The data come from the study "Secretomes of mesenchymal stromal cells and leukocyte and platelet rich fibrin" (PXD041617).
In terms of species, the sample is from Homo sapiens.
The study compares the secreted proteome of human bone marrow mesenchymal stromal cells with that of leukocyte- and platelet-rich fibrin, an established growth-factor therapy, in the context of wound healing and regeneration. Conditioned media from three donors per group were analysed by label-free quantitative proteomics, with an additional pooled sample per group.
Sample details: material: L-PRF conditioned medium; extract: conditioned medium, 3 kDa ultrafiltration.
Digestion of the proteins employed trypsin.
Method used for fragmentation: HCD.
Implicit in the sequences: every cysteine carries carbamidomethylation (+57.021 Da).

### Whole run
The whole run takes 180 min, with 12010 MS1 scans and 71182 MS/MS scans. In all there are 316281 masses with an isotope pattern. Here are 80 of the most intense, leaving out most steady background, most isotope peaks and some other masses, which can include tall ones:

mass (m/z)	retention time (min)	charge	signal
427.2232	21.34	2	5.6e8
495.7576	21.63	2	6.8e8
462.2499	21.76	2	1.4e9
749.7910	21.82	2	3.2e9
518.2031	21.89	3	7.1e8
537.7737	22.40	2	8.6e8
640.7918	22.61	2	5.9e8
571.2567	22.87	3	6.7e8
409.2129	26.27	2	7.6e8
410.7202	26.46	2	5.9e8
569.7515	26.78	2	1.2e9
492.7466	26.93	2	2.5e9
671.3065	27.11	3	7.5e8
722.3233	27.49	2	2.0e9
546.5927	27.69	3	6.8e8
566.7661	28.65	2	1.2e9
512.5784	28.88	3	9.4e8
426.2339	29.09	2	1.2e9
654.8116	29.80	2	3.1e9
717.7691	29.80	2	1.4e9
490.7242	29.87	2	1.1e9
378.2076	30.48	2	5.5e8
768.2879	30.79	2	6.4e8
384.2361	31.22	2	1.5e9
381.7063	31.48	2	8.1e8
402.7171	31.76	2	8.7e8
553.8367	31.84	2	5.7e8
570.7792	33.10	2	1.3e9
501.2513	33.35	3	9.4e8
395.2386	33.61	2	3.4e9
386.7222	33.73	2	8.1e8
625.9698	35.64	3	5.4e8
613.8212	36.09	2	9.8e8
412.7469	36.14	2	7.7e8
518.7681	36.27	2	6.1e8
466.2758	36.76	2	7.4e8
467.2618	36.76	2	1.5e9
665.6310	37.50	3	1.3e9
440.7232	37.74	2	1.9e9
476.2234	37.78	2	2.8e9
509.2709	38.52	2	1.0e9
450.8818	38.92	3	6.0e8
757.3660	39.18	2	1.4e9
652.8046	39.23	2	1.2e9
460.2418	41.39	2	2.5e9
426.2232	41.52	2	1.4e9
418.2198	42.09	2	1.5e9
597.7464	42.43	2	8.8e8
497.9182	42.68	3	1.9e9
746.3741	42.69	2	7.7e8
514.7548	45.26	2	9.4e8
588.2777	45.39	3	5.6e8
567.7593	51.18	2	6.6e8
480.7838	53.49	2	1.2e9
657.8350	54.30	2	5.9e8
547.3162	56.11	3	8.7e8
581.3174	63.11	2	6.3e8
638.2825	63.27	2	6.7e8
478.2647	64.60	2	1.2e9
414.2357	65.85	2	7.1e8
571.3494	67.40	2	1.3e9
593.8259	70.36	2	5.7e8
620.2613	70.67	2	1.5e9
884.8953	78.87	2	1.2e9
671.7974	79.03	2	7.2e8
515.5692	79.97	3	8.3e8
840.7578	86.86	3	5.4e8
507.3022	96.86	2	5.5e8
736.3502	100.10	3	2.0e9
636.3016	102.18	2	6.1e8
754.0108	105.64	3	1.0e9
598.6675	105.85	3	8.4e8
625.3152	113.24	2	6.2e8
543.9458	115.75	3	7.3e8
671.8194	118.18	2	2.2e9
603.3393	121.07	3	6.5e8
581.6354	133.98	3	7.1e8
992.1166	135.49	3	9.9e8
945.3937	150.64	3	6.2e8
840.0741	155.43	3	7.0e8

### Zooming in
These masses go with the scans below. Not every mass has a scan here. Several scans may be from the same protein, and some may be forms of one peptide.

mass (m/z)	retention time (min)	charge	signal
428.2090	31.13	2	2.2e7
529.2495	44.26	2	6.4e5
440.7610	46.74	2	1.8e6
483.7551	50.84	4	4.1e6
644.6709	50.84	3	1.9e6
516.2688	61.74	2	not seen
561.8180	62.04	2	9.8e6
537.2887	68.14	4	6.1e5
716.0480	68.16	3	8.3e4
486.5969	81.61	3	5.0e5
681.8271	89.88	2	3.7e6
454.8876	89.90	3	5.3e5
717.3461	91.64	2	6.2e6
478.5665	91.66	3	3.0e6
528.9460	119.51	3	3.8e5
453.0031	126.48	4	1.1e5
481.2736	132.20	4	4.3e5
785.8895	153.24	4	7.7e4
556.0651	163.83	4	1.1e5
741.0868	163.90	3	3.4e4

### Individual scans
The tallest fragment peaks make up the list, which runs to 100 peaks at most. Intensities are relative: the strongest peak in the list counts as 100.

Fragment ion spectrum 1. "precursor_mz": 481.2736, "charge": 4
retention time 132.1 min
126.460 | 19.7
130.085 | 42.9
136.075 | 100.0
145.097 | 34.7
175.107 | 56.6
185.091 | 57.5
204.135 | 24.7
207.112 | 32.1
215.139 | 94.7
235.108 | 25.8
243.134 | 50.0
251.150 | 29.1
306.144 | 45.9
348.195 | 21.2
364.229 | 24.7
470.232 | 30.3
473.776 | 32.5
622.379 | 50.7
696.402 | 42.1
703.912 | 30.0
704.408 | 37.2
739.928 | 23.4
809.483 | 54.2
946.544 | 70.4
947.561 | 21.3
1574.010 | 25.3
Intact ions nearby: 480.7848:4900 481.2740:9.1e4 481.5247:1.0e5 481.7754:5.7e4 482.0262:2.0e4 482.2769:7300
Ranked matches: {"IETTAYALLHLLLHEGK": 0.99}
Protein: Complement C4-B (C4B, P0C0L5) (or a close relative)
Annotated peaks: 204.135: y2 | 470.232: y4 | 696.402: y6 | 809.483: y7 | 946.544: y8 | 473.776: y8++ | 622.379: y11++ | 703.912: y12++ | 243.134: b2 | 130.085: y1-NH3 | 215.139: a2 | 207.112: int. AY-CO | 235.108: int. AY | 251.150: int. LH | 306.144: int. AYA | 136.075: Imm-Y | 704.408: y12++ isotope

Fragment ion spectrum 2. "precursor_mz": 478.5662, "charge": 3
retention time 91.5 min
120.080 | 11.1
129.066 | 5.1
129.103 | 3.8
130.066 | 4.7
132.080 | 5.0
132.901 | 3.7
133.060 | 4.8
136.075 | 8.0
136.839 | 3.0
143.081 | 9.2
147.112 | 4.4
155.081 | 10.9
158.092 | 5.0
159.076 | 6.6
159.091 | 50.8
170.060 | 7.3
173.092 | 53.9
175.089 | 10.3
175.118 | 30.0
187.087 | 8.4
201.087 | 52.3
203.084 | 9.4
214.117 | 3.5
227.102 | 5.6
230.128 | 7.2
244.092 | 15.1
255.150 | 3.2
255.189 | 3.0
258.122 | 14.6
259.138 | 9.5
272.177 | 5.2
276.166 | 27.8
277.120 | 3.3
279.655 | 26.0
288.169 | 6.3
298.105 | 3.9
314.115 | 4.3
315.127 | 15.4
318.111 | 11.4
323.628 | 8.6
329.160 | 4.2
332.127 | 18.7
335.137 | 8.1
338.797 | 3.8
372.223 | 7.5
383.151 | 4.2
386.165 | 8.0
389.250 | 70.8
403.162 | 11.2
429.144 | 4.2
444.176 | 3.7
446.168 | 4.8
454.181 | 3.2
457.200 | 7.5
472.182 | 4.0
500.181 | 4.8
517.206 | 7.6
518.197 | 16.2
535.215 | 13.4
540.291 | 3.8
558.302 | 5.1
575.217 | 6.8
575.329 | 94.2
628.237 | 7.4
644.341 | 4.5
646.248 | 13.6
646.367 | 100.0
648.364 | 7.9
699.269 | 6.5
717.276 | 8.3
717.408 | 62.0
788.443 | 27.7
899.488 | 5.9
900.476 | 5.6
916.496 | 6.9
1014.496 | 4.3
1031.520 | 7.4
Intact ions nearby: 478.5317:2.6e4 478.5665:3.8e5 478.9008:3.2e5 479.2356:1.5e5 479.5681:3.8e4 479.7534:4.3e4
Ranked matches: {"AEMADQAAAWLTR": 0.99}
Protein: Complement C4-B (C4B, P0C0L5)
Annotated peaks: 175.118: y1 | 276.166: y2 | 389.250: y3 | 575.329: y4 | 288.169: y4++ | 646.367: y5 | 717.408: y6 | 788.443: y7 | 916.496: y8 | 1031.520: y9 | 201.087: b2 | 332.127: b3 | 403.162: b4 | 518.197: b5 | 646.248: b6 | 158.092: y1-NH3 | 259.138: y2-NH3 | 372.223: y3-NH3 | 558.302: y4-NH3 | 279.655: y4-NH3++ | 1014.496: y9-NH3 | 314.115: b3-H2O | 500.181: b5-H2O | 628.237: b6-H2O | 699.269: b7-H2O | 173.092: a2 | 143.081: int. AA | 175.089: int. MA-CO | 203.084: int. MA | 214.117: int. AAA | 230.128: int. AW-CO | 244.092: int. DQ | 258.122: int. AW | 315.127: int. ADQ | 318.111: int. MAD | 329.160: int. AAW | 386.165: int. ADQA | 446.168: int. MADQ | 159.091: Imm-W

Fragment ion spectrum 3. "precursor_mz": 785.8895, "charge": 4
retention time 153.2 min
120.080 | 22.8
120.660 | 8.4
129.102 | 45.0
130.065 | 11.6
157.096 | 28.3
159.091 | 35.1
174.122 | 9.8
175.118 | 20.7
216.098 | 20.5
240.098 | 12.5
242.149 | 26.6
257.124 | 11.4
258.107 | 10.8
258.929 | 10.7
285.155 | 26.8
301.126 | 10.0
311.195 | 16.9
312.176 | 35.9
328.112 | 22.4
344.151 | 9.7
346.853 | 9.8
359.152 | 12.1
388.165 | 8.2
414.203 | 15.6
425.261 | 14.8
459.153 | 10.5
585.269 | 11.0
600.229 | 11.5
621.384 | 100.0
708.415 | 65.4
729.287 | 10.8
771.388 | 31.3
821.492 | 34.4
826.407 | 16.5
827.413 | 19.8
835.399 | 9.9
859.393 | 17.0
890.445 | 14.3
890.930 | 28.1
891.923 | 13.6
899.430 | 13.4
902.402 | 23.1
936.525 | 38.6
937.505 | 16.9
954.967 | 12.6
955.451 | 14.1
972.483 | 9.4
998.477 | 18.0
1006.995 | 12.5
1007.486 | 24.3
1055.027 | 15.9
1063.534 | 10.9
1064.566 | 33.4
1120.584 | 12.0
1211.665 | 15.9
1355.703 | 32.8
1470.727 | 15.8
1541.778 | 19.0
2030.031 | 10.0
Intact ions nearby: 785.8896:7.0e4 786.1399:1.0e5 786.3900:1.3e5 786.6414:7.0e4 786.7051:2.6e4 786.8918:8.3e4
Ranked matches: {"(carb)-LQETSNWLLSQQQADGSFQDLSPVIHR": 0.90}
Protein: Complement C4-B (C4B, P0C0L5)
Annotated peaks: 175.118: y1 | 312.176: y2 | 425.261: y3 | 621.384: y5 | 311.195: y5++ | 708.415: y6 | 821.492: y7 | 936.525: y8 | 1064.566: y9 | 1211.665: y10 | 1355.703: y12 | 1470.727: y13 | 1541.778: y14 | 771.388: y14++ | 899.430: y16++ | 1006.995: y18++ | 1063.534: y19++ | 157.096: b1 | 285.155: b2 | 414.203: b3 | 902.402: b7 | 826.407: y15-H2O++ | 890.445: y16-H2O++ | 890.930: y16-NH3++ | 954.967: y17-NH3++ | 1055.027: y19-NH3++ | 129.102: a1 | 216.098: int. SQ | 240.098: int. QE-H2O | 257.124: int. QQ | 258.107: int. QE | 301.126: int. NW | 120.080: Imm-F | 159.091: Imm-W

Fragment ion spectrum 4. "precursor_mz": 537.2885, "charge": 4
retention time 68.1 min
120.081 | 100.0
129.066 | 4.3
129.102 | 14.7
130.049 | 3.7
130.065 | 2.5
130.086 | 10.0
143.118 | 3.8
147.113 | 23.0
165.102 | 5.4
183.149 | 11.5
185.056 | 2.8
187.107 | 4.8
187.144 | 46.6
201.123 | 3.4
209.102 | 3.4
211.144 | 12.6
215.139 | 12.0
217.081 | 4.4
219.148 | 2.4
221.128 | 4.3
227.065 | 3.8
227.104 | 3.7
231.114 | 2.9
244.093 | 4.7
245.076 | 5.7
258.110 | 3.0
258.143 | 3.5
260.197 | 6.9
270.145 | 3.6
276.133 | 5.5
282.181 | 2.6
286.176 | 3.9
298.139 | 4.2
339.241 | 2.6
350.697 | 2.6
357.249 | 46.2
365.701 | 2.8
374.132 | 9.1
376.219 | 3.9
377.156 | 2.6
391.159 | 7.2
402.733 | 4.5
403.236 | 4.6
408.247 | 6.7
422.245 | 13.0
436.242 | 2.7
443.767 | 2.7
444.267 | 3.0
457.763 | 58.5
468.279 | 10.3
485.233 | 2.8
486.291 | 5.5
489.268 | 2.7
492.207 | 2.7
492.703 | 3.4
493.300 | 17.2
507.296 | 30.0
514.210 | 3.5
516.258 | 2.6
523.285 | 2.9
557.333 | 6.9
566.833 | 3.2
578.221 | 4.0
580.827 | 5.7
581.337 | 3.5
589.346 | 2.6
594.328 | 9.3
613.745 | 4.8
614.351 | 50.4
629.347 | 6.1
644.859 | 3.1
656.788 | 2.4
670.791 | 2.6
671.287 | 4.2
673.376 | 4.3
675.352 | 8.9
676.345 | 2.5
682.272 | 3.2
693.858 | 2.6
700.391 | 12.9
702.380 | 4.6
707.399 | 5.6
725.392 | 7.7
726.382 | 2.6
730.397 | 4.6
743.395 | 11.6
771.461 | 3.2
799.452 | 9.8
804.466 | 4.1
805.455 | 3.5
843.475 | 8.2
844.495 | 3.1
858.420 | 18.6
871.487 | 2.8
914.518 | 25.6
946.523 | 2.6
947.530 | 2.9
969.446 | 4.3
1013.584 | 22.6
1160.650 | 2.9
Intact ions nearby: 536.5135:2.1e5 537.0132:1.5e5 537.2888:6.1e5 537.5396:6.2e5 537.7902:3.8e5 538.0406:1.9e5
Ranked matches: {"TIALHHGLAVFQDEGAEPLK": 0.99}
Protein: Complement C4-B (C4B, P0C0L5) (or a close relative)
Annotated peaks: 147.113: y1 | 260.197: y2 | 357.249: y3 | 486.291: y4 | 557.333: y5 | 614.351: y6 | 743.395: y7 | 858.420: y8 | 215.139: b2 | 286.176: b3 | 673.376: b6 | 730.397: b7 | 365.701: b7++ | 843.475: b8 | 422.245: b8++ | 914.518: b9 | 457.763: b9++ | 1013.584: b10 | 507.296: b10++ | 1160.650: b11 | 580.827: b11++ | 644.859: b12++ | 702.380: b13++ | 129.102: y1-H2O | 130.086: y1-NH3 | 339.241: y3-H2O | 468.279: y4-H2O | 969.446: y9-NH3 | 485.233: y9-NH3++ | 693.858: b13-NH3++ | 187.144: a2 | 129.066: int. GA | 183.149: int. PL-CO | 211.144: int. PL | 217.081: int. DE-CO | 227.065: int. DE-H2O | 227.104: int. EP | 244.093: int. QD | 245.076: int. DE | 258.110: int. EGA | 276.133: int. FQ | 298.139: int. AEP | 391.159: int. FQD | 120.081: Imm-F

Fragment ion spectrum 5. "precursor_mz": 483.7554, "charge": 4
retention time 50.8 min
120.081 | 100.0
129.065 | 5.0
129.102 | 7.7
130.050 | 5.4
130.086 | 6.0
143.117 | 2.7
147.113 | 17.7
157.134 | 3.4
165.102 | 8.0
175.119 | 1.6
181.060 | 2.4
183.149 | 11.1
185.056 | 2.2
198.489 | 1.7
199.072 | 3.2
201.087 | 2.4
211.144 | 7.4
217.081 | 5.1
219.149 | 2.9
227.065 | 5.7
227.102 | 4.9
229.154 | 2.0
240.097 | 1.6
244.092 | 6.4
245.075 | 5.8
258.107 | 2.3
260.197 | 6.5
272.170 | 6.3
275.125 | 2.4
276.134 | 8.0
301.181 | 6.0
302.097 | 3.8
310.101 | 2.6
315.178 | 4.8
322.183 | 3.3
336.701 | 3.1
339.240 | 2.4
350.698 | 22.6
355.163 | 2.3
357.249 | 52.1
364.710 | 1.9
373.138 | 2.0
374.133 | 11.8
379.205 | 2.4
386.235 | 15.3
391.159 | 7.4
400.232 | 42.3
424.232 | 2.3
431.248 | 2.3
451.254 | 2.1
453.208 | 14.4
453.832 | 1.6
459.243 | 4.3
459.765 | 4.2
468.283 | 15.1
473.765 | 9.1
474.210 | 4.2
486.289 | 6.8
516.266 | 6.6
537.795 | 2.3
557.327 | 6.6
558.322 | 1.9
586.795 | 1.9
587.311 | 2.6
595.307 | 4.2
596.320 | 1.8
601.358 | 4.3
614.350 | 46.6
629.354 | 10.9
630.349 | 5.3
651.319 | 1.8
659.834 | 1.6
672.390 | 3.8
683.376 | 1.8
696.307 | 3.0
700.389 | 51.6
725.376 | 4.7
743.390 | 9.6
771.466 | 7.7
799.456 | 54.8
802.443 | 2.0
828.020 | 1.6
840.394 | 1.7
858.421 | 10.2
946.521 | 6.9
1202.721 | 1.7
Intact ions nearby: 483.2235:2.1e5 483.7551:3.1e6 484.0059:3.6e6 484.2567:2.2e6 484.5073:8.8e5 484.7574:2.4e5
Against scan 4, this peptide measures about 214.13 Da lighter. Recurring here: that scan's y1, y2, y3, y4, y5, y6, y7 and y8. Shifted by that mass, divided by the ion's charge: that scan's b6 to 459.243 (b4 here), b7 to 516.266 (b5 here), b8 to 629.354 (b6 here), b8++ to 315.178 (b6++ here), b9 to 700.389 (b7 here).
Ranked matches: {"ALHHGLAVFQDEGAEPLK": 0.99}
Protein: Complement C4-B (C4B, P0C0L5) (or a close relative)
Annotated peaks: 147.113: y1 | 260.197: y2 | 357.249: y3 | 486.289: y4 | 557.327: y5 | 614.350: y6 | 743.390: y7 | 858.421: y8 | 322.183: b3 | 459.243: b4 | 516.266: b5 | 629.354: b6 | 315.178: b6++ | 700.389: b7 | 350.698: b7++ | 799.456: b8 | 400.232: b8++ | 946.521: b9 | 473.765: b9++ | 537.795: b10++ | 595.307: b11++ | 659.834: b12++ | 129.102: y1-H2O | 130.086: y1-NH3 | 339.240: y3-H2O | 468.283: y4-H2O | 725.376: y7-H2O | 586.795: b11-NH3++ | 651.319: b12-NH3++ | 157.134: a2 | 431.248: a4 | 601.358: a6 | 672.390: a7 | 771.466: a8 | 129.065: int. GA | 183.149: int. PL-CO | 201.087: int. AE | 211.144: int. PL | 217.081: int. DE-CO | 227.065: int. DE-H2O | 227.102: int. EP | 240.097: int. EGA-H2O | 244.092: int. QD | 245.075: int. DE | 258.107: int. EGA | 275.125: int. HH | 276.134: int. FQ | 302.097: int. DEG | 355.163: int. GAEP | 373.138: int. QDE | 391.159: int. FQD | 120.081: Imm-F

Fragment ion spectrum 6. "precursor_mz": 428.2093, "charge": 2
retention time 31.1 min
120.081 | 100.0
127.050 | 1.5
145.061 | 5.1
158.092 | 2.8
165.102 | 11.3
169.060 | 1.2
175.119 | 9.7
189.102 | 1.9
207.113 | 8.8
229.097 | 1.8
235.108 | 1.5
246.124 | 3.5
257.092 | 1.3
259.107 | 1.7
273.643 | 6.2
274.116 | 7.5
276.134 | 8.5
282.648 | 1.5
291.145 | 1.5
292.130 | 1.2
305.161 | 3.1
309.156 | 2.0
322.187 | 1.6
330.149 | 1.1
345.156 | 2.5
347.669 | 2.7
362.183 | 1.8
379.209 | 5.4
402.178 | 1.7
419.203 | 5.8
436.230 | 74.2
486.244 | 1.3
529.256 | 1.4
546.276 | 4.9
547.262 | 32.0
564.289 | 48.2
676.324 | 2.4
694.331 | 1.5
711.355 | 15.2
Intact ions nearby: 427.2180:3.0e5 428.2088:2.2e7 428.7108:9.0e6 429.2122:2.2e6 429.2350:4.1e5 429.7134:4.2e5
Ranked matches: {"GSFQGGFR": 0.99}
Protein: Complement C4-B (C4B, P0C0L5) (or a close relative)
Annotated peaks: 175.119: y1 | 322.187: y2 | 379.209: y3 | 436.230: y4 | 564.289: y5 | 282.648: y5++ | 711.355: y6 | 145.061: b2 | 292.130: b3 | 158.092: y1-NH3 | 305.161: y2-NH3 | 362.183: y3-NH3 | 547.262: y5-NH3 | 694.331: y6-NH3 | 347.669: y6-NH3++ | 127.050: b2-H2O | 274.116: b3-H2O | 402.178: b4-H2O | 419.203: p-H2O++ | 207.113: int. SF-CO | 235.108: int. SF | 276.134: int. FQ | 120.081: Imm-F

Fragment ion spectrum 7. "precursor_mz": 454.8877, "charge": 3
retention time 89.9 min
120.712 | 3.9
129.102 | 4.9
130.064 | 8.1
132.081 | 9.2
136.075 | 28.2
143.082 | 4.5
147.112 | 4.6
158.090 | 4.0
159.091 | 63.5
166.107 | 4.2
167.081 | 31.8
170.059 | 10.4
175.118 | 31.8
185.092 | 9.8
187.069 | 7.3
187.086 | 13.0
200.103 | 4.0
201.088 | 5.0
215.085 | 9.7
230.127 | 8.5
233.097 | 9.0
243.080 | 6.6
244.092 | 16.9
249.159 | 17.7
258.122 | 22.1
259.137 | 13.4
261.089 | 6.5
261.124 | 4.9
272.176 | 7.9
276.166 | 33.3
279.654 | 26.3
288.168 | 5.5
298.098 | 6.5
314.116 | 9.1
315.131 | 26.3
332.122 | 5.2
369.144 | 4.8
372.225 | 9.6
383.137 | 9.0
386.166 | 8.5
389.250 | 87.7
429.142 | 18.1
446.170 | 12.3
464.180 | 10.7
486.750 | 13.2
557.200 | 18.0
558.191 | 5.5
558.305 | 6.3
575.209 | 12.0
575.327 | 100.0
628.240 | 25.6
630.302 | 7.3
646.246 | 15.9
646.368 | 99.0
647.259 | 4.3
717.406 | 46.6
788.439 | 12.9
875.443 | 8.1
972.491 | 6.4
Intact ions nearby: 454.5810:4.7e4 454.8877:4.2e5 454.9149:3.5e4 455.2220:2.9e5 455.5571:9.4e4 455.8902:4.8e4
Relative to scan 2, this peptide measures about 71.04 Da lighter. The peaks in common include that scan's y1, y2, y3, y4, y4++, y5, y6 and y7. Shifted by that mass: that scan's b3 to 261.089 (b2 here), b4 to 332.122 (b3 here), b6 to 575.209 (b5 here).
Ranked matches: {"EMADQAAAWLTR": 0.99}
Protein: Complement C4-B (C4B, P0C0L5)
Annotated peaks: 175.118: y1 | 276.166: y2 | 389.250: y3 | 575.327: y4 | 288.168: y4++ | 646.368: y5 | 717.406: y6 | 788.439: y7 | 261.089: b2 | 332.122: b3 | 575.209: b5 | 646.246: b6 | 158.090: y1-NH3 | 259.137: y2-NH3 | 372.225: y3-NH3 | 558.305: y4-NH3 | 279.654: y4-NH3++ | 243.080: b2-H2O | 314.116: b3-H2O | 429.142: b4-H2O | 557.200: b5-H2O | 558.191: b5-NH3 | 628.240: b6-H2O | 233.097: a2 | 143.082: int. AA | 187.069: int. AD | 200.103: int. QA | 230.127: int. AW-CO | 244.092: int. DQ | 258.122: int. AW | 315.131: int. ADQ | 386.166: int. ADQA | 446.170: int. MADQ | 159.091: Imm-W

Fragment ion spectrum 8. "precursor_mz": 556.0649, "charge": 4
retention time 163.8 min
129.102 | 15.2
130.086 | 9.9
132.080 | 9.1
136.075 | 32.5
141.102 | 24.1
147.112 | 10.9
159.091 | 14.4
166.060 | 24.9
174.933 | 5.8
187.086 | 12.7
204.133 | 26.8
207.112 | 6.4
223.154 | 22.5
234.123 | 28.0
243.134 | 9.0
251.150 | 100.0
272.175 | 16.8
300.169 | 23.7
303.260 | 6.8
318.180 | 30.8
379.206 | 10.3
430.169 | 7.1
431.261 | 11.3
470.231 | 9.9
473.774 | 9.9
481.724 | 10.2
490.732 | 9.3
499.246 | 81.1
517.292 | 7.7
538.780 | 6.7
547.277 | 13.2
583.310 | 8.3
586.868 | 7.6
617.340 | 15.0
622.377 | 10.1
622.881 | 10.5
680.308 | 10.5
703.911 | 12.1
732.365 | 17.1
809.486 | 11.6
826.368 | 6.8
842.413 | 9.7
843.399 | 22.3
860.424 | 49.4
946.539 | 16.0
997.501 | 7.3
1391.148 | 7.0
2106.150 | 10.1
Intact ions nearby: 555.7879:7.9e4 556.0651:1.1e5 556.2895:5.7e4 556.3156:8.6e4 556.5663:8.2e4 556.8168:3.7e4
Compared with scan 1, this peptide measures about 299.17 Da heavier. Shared peaks include that scan's y2, y4, y7, y8, y8++, y11++ and y12++.
Ranked matches: {"LWIETTAYALLHLLLHEGK": 0.99}
Protein: Complement C4-B (C4B, P0C0L5) (or a close relative)
Annotated peaks: 147.112: y1 | 204.133: y2 | 470.231: y4 | 583.310: y5 | 809.486: y7 | 946.539: y8 | 473.774: y8++ | 622.377: y11++ | 703.911: y12++ | 300.169: b2 | 129.102: y1-H2O | 130.086: y1-NH3 | 272.175: a2 | 136.075: Imm-Y | 159.091: Imm-W | 622.881: y11++ isotope

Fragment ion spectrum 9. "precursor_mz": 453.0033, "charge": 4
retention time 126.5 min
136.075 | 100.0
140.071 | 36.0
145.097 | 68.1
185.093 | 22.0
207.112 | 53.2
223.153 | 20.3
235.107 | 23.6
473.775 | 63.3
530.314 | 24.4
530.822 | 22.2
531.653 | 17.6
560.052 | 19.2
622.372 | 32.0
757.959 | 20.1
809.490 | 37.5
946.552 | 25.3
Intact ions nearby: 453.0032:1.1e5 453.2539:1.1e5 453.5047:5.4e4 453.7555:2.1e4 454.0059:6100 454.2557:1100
Relative to scan 1, this peptide measures about 113.08 Da lighter. The peaks in common include scan 1's y7, y8, y8++ and y11++.
Ranked matches: {"ETTAYALLHLLLHEGK": 0.85}
Protein: Complement C4-B (C4B, P0C0L5) (or a close relative)
Annotated peaks: 809.490: y7 | 946.552: y8 | 473.775: y8++ | 530.314: y9++ | 622.372: y11++ | 207.112: int. AY-CO | 235.107: int. AY | 136.075: Imm-Y

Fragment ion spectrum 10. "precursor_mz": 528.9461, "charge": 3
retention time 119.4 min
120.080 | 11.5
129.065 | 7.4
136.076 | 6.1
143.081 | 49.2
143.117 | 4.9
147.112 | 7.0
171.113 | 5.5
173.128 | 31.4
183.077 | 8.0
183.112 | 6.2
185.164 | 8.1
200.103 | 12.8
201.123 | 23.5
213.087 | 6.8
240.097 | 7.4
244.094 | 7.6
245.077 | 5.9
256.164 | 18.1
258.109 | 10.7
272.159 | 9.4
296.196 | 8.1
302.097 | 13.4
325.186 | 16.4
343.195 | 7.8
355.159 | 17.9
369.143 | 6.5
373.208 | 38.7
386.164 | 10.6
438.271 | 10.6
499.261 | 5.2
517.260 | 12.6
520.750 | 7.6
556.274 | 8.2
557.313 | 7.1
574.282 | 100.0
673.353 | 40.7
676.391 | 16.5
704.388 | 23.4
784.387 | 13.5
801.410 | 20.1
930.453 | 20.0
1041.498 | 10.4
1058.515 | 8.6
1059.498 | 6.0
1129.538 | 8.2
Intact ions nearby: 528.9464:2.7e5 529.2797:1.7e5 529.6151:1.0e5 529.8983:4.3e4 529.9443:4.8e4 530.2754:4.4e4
Ranked matches: {"(carb)-VLSLAQEQVGGSPEK": 0.85}
Protein: Complement C4-B (C4B, P0C0L5) (or a close relative)
Annotated peaks: 147.112: y1 | 373.208: y3 | 517.260: y5 | 574.282: y6 | 673.353: y7 | 801.410: y8 | 930.453: y9 | 1058.515: y10 | 1129.538: y11 | 143.081: b1 | 256.164: b2 | 343.195: b3 | 556.274: y6-H2O | 784.387: y8-NH3 | 1041.498: y10-NH3 | 520.750: y10-H2O++ | 325.186: b3-H2O | 438.271: b4-H2O | 173.128: int. LS-CO | 183.112: int. LS-H2O | 200.103: int. AQ | 201.123: int. LS | 240.097: int. QE-H2O | 258.109: int. QE | 272.159: int. SLA | 386.164: int. QEQ

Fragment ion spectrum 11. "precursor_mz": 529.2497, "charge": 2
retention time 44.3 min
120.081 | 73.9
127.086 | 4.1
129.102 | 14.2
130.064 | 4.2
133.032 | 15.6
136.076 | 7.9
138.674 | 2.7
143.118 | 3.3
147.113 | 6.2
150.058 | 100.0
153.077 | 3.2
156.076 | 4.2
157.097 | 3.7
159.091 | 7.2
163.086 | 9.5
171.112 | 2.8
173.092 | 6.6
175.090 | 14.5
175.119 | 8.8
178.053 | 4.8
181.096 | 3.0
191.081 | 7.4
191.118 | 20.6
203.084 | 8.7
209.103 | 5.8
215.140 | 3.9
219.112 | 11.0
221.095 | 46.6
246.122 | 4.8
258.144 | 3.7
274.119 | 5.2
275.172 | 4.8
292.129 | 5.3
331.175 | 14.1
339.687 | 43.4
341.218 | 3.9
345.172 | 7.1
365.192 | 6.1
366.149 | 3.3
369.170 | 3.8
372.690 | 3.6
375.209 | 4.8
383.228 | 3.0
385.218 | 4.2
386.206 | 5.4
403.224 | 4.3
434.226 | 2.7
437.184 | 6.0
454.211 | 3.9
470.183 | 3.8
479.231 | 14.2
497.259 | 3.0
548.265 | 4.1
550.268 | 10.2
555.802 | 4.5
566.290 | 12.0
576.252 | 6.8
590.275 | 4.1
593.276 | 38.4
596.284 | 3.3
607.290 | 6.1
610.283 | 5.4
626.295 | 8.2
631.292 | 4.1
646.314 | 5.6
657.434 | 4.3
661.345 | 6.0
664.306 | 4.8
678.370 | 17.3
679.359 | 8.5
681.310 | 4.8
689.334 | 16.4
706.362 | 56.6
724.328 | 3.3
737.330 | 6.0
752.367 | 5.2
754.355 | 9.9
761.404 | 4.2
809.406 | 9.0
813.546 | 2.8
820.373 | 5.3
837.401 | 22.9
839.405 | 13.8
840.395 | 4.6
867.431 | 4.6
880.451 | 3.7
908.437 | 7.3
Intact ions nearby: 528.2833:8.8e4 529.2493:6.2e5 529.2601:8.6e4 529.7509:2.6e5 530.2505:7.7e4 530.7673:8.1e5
Ranked matches: {"GVAHNNLMAM": 0.99}
Protein: Complement C4-B (C4B, P0C0L5) (or a close relative)
Annotated peaks: 150.058: y1 | 221.095: y2 | 157.097: b2 | 365.192: b4 | 479.231: b5 | 593.276: b6 | 706.362: b7 | 837.401: b8 | 908.437: b9 | 203.084: y2-H2O | 576.252: b6-NH3 | 689.334: b7-NH3 | 345.172: b7-NH3++ | 820.373: b8-NH3 | 129.102: a2 | 678.370: a7 | 809.406: a8 | 366.149: int. HNN | 437.184: int. AHNN

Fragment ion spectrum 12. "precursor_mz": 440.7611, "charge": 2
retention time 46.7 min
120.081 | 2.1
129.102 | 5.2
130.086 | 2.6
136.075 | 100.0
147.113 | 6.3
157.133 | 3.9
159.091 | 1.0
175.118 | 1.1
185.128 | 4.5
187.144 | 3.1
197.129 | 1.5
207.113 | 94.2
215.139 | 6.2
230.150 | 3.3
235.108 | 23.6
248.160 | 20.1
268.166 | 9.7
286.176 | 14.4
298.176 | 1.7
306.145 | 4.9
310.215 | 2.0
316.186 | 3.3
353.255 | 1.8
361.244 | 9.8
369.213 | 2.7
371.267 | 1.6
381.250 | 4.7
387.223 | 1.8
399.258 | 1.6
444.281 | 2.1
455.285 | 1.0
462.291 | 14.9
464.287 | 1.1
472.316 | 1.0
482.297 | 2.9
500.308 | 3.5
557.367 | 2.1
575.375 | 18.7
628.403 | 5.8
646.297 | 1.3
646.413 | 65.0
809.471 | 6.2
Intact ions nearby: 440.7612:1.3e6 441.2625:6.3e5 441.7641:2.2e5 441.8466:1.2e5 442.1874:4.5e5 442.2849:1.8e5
Ranked matches: {"AYALTLTK": 0.99}
Protein: Complement C4-B (C4B, P0C0L5) (or a close relative)
Annotated peaks: 147.113: y1 | 248.160: y2 | 361.244: y3 | 462.291: y4 | 575.375: y5 | 646.413: y6 | 809.471: y7 | 235.108: b2 | 306.145: b3 | 129.102: y1-H2O | 130.086: y1-NH3 | 230.150: y2-H2O | 444.281: y4-H2O | 557.367: y5-H2O | 628.403: y6-H2O | 207.113: a2 | 157.133: int. AL-CO | 185.128: int. AL | 187.144: int. LT-CO | 197.129: int. LT-H2O | 215.139: int. LT | 268.166: int. ALT-H2O | 286.176: int. ALT | 298.176: int. TLT-H2O | 316.186: int. TLT | 399.258: int. ALTL | 136.075: Imm-Y

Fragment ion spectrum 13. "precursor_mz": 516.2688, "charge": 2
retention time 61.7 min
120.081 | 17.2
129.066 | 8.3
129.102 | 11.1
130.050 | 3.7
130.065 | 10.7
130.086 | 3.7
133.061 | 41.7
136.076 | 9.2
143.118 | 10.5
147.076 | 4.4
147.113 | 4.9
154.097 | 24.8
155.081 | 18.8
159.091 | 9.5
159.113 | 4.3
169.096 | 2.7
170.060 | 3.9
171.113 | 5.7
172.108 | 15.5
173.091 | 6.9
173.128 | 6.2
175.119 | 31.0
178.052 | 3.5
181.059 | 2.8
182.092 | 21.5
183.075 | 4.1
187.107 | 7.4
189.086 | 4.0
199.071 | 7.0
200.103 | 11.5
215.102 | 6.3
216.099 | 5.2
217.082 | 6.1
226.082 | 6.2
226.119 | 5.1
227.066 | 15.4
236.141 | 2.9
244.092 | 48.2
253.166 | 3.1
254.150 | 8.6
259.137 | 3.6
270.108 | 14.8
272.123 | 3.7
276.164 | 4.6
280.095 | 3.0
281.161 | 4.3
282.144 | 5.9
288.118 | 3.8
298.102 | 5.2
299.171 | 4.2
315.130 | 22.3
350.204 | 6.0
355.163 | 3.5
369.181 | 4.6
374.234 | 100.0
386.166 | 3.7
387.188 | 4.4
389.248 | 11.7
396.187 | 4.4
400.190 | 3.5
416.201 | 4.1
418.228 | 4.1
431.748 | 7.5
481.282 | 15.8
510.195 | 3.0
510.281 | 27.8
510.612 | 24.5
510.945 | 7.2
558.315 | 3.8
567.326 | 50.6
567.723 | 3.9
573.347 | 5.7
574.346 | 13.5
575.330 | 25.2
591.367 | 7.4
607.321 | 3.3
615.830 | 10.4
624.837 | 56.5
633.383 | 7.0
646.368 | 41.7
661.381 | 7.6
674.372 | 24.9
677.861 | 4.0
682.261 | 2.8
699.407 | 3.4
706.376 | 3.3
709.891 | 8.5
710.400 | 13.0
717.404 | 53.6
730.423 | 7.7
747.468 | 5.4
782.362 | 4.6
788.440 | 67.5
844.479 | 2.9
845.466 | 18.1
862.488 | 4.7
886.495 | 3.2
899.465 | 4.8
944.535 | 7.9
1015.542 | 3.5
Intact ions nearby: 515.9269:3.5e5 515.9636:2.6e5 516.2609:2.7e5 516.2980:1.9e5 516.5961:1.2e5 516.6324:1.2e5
Relative to scan 7, this peptide measures about 331.12 Da lighter. The peaks in common include that scan's y1, y2, y3, y4, y5, y6 and y7. Moved by the same mass: that scan's b5 to 244.092 (b2 here), b6 to 315.130 (b3 here).
Ranked matches: {"DQAAAWLTR": 0.99}
Protein: Complement C4-B (C4B, P0C0L5)
Annotated peaks: 175.119: y1 | 276.164: y2 | 389.248: y3 | 575.330: y4 | 646.368: y5 | 717.404: y6 | 788.440: y7 | 244.092: b2 | 315.130: b3 | 386.166: b4 | 259.137: y2-NH3 | 899.465: y8-NH3 | 226.082: b2-H2O | 227.066: b2-NH3 | 298.102: b3-NH3 | 216.099: a2 | 159.091: Imm-W

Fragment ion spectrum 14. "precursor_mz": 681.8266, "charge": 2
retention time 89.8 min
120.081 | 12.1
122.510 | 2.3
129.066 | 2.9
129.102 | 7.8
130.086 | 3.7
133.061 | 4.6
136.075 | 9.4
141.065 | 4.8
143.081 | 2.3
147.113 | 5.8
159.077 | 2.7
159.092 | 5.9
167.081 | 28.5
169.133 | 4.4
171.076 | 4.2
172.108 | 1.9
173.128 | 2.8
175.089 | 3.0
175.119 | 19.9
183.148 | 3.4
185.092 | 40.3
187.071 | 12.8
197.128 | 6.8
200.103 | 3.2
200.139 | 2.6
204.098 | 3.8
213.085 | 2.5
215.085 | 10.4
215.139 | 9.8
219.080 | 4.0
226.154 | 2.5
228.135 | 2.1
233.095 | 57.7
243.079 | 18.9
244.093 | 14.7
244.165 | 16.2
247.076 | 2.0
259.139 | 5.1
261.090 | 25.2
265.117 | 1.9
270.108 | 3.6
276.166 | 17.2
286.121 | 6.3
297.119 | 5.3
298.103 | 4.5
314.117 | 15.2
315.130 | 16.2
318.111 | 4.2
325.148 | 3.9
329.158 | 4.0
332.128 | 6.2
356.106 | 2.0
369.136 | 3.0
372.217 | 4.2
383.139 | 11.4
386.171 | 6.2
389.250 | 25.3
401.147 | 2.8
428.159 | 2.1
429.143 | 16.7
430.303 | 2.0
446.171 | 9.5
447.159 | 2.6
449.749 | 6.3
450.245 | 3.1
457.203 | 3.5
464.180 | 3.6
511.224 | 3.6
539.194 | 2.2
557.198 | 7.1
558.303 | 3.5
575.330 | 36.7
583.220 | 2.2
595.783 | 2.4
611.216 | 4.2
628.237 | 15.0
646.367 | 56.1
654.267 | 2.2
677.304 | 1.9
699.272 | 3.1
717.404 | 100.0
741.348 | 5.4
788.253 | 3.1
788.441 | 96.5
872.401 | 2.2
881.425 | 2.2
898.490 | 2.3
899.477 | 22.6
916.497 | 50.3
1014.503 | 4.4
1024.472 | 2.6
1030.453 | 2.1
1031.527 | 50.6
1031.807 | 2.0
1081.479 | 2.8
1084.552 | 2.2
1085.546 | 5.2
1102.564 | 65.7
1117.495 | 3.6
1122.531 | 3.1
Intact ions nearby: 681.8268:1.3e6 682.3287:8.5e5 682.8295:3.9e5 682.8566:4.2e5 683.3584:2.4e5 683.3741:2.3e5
The same neutral mass as scan 7, in a different charge state and at about the same time. Recurring here: scan 7's b3, y1, y2, y3, y4, y5, y6 and y7.
Ranked matches: {"EMADQAAAWLTR": 0.99}
Protein: Complement C4-B (C4B, P0C0L5)
Annotated peaks: 175.119: y1 | 276.166: y2 | 389.250: y3 | 575.330: y4 | 646.367: y5 | 717.404: y6 | 788.441: y7 | 916.497: y8 | 1031.527: y9 | 1102.564: y10 | 261.090: b2 | 332.128: b3 | 447.159: b4 | 259.139: y2-NH3 | 558.303: y4-NH3 | 898.490: y8-H2O | 899.477: y8-NH3 | 449.749: y8-H2O++ | 450.245: y8-NH3++ | 1014.503: y9-NH3 | 1084.552: y10-H2O | 1085.546: y10-NH3 | 243.079: b2-H2O | 314.117: b3-H2O | 429.143: b4-H2O | 557.198: b5-H2O | 628.237: b6-H2O | 699.272: b7-H2O | 233.095: a2 | 143.081: int. AA | 159.077: int. AD-CO | 172.108: int. QA-CO | 187.071: int. AD | 197.128: int. LT-H2O | 200.103: int. QA | 215.139: int. LT | 244.093: int. DQ | 315.130: int. ADQ | 318.111: int. MAD | 329.158: int. AAW | 446.171: int. MADQ | 159.092: Imm-W

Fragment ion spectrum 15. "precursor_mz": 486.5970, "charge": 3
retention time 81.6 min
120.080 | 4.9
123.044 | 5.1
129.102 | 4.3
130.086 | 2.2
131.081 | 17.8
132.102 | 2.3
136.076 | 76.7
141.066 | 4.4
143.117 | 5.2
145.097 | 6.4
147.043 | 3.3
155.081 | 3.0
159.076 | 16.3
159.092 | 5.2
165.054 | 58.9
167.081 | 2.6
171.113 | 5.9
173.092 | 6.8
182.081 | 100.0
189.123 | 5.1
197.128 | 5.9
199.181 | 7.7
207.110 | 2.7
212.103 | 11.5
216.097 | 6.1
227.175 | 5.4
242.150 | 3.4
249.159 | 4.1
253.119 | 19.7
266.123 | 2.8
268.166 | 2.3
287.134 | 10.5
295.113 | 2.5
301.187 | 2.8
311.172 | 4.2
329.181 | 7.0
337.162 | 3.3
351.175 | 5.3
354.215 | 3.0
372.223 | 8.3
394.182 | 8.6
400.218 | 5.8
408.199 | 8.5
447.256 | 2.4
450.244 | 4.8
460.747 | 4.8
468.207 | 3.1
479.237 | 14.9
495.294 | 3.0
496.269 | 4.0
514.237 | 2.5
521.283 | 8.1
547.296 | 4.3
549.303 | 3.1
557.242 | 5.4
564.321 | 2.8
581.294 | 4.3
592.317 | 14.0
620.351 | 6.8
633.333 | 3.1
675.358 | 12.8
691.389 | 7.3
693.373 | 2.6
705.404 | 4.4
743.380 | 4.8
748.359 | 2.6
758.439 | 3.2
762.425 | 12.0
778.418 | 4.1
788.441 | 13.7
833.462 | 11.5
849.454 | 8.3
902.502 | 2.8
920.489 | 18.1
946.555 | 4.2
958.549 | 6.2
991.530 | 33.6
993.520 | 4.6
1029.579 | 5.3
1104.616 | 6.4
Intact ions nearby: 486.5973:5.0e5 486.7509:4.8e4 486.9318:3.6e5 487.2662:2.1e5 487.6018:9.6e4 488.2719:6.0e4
Ranked matches: {"ASAGLLGAHAAAITAY": 0.99}
Protein: Complement C4-B (C4B, P0C0L5) (or a close relative)
Annotated peaks: 182.081: y1 | 253.119: y2 | 159.076: b2 | 287.134: b4 | 400.218: b5 | 778.418: b9 | 849.454: b10 | 920.489: b11 | 460.747: b11++ | 991.530: b12 | 496.269: b12++ | 1104.616: b13 | 141.066: b2-H2O | 212.103: b3-H2O | 495.294: b6-H2O | 131.081: a2 | 372.223: a5 | 143.117: int. GL-CO | 145.097: int. TA-CO | 155.081: int. TA-H2O | 171.113: int. GL | 173.092: int. TA | 199.181: int. LL-CO | 216.097: int. SAG | 227.175: int. LL | 242.150: int. AGL | 266.123: int. GAH | 329.181: int. SAGL | 337.162: int. GAHA | 351.175: int. AHAA | 136.076: Imm-Y

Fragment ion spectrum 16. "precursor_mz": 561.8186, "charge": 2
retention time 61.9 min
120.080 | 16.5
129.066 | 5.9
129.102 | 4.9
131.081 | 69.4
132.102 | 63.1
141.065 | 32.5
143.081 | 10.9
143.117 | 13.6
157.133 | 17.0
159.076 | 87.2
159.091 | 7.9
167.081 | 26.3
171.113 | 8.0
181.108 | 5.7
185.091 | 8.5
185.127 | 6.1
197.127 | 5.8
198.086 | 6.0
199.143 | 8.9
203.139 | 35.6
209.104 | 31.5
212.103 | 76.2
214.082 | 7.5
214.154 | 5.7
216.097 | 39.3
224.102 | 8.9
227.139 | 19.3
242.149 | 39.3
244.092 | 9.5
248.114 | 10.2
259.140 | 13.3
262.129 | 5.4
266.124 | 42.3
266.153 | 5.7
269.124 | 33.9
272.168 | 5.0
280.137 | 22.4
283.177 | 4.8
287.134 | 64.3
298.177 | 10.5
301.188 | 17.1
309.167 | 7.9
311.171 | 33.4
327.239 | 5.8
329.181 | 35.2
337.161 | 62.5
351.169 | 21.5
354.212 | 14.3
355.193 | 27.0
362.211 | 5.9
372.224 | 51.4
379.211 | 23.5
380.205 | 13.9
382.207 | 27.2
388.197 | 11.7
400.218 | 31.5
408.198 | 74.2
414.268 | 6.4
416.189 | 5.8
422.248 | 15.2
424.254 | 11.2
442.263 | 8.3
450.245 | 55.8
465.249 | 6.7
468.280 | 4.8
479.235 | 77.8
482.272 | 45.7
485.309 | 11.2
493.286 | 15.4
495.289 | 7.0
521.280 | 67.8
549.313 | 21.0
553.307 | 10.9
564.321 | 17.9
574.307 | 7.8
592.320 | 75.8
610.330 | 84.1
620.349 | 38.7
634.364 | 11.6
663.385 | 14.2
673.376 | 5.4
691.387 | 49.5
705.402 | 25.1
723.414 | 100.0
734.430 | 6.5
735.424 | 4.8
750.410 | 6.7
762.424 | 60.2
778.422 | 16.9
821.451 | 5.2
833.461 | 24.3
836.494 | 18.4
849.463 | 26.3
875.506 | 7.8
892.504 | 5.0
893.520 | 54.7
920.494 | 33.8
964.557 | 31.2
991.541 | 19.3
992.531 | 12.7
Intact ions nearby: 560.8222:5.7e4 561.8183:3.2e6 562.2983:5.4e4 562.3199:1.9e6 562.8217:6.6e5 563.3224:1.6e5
Relative to scan 15, this peptide measures about 335.15 Da lighter. Recurring here: scan 15's b2, b4, b5, b9, b10 and b11.
Ranked matches: {"ASAGLLGAHAAAI": 0.99}
Protein: Complement C4-B (C4B, P0C0L5) (or a close relative)
Annotated peaks: 132.102: y1 | 203.139: y2 | 482.272: y5 | 553.307: y6 | 610.330: y7 | 723.414: y8 | 362.211: y8++ | 836.494: y9 | 893.520: y10 | 964.557: y11 | 159.076: b2 | 287.134: b4 | 400.218: b5 | 778.422: b9 | 849.463: b10 | 920.494: b11 | 185.127: y2-H2O | 141.065: b2-H2O | 212.103: b3-H2O | 269.124: b4-H2O | 382.207: b5-H2O | 495.289: b6-H2O | 131.081: a2 | 259.140: a4 | 372.224: a5 | 892.504: a11 | 198.086: int. SAG-H2O | 216.097: int. SAG | 242.149: int. AGL | 266.124: int. GAH | 329.181: int. SAGL | 337.161: int. GAHA | 379.211: int. LGAH

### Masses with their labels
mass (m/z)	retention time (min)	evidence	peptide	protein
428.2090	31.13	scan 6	GSFQGGFR	C4B (or a close relative)
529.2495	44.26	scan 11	GVAHNNLMAM	C4B (or a close relative)
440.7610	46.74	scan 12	AYALTLTK	C4B (or a close relative)
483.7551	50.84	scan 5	ALHHGLAVFQDEGAEPLK	C4B (or a close relative)
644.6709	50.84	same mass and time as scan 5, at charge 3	ALHHGLAVFQDEGAEPLK	C4B (or a close relative)
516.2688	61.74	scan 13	DQAAAWLTR	C4B
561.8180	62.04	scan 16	ASAGLLGAHAAAI	C4B (or a close relative)
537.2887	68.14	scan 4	TIALHHGLAVFQDEGAEPLK	C4B (or a close relative)
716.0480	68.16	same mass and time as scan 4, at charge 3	TIALHHGLAVFQDEGAEPLK	C4B (or a close relative)
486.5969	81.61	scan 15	ASAGLLGAHAAAITAY	C4B (or a close relative)
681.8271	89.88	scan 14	EMADQAAAWLTR	C4B
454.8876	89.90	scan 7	EMADQAAAWLTR	C4B
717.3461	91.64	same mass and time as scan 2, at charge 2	AEMADQAAAWLTR	C4B
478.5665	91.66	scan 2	AEMADQAAAWLTR	C4B
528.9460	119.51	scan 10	(carb)-VLSLAQEQVGGSPEK	C4B (or a close relative)
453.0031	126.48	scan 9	ETTAYALLHLLLHEGK	C4B (or a close relative)
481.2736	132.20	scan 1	IETTAYALLHLLLHEGK	C4B (or a close relative)
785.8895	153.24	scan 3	(carb)-LQETSNWLLSQQQADGSFQDLSPVIHR	C4B
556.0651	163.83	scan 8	LWIETTAYALLHLLLHEGK	C4B (or a close relative)
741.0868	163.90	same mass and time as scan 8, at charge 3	LWIETTAYALLHLLLHEGK	C4B (or a close relative)

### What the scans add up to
- Scans 1, 2, 3, 4, 5, 6, 7, 8, 9, 10, 11, 12, 13, 14, 15 and 16: 15 peptides of Complement C4-B (C4B, P0C0L5). These scans cover residues 1085-1126, 1146-1165, 1183-1204, 1211-1220, 1260-1291 and 1293-1300 of its 1744 residues. 11 of the peptides could also come from a close relative.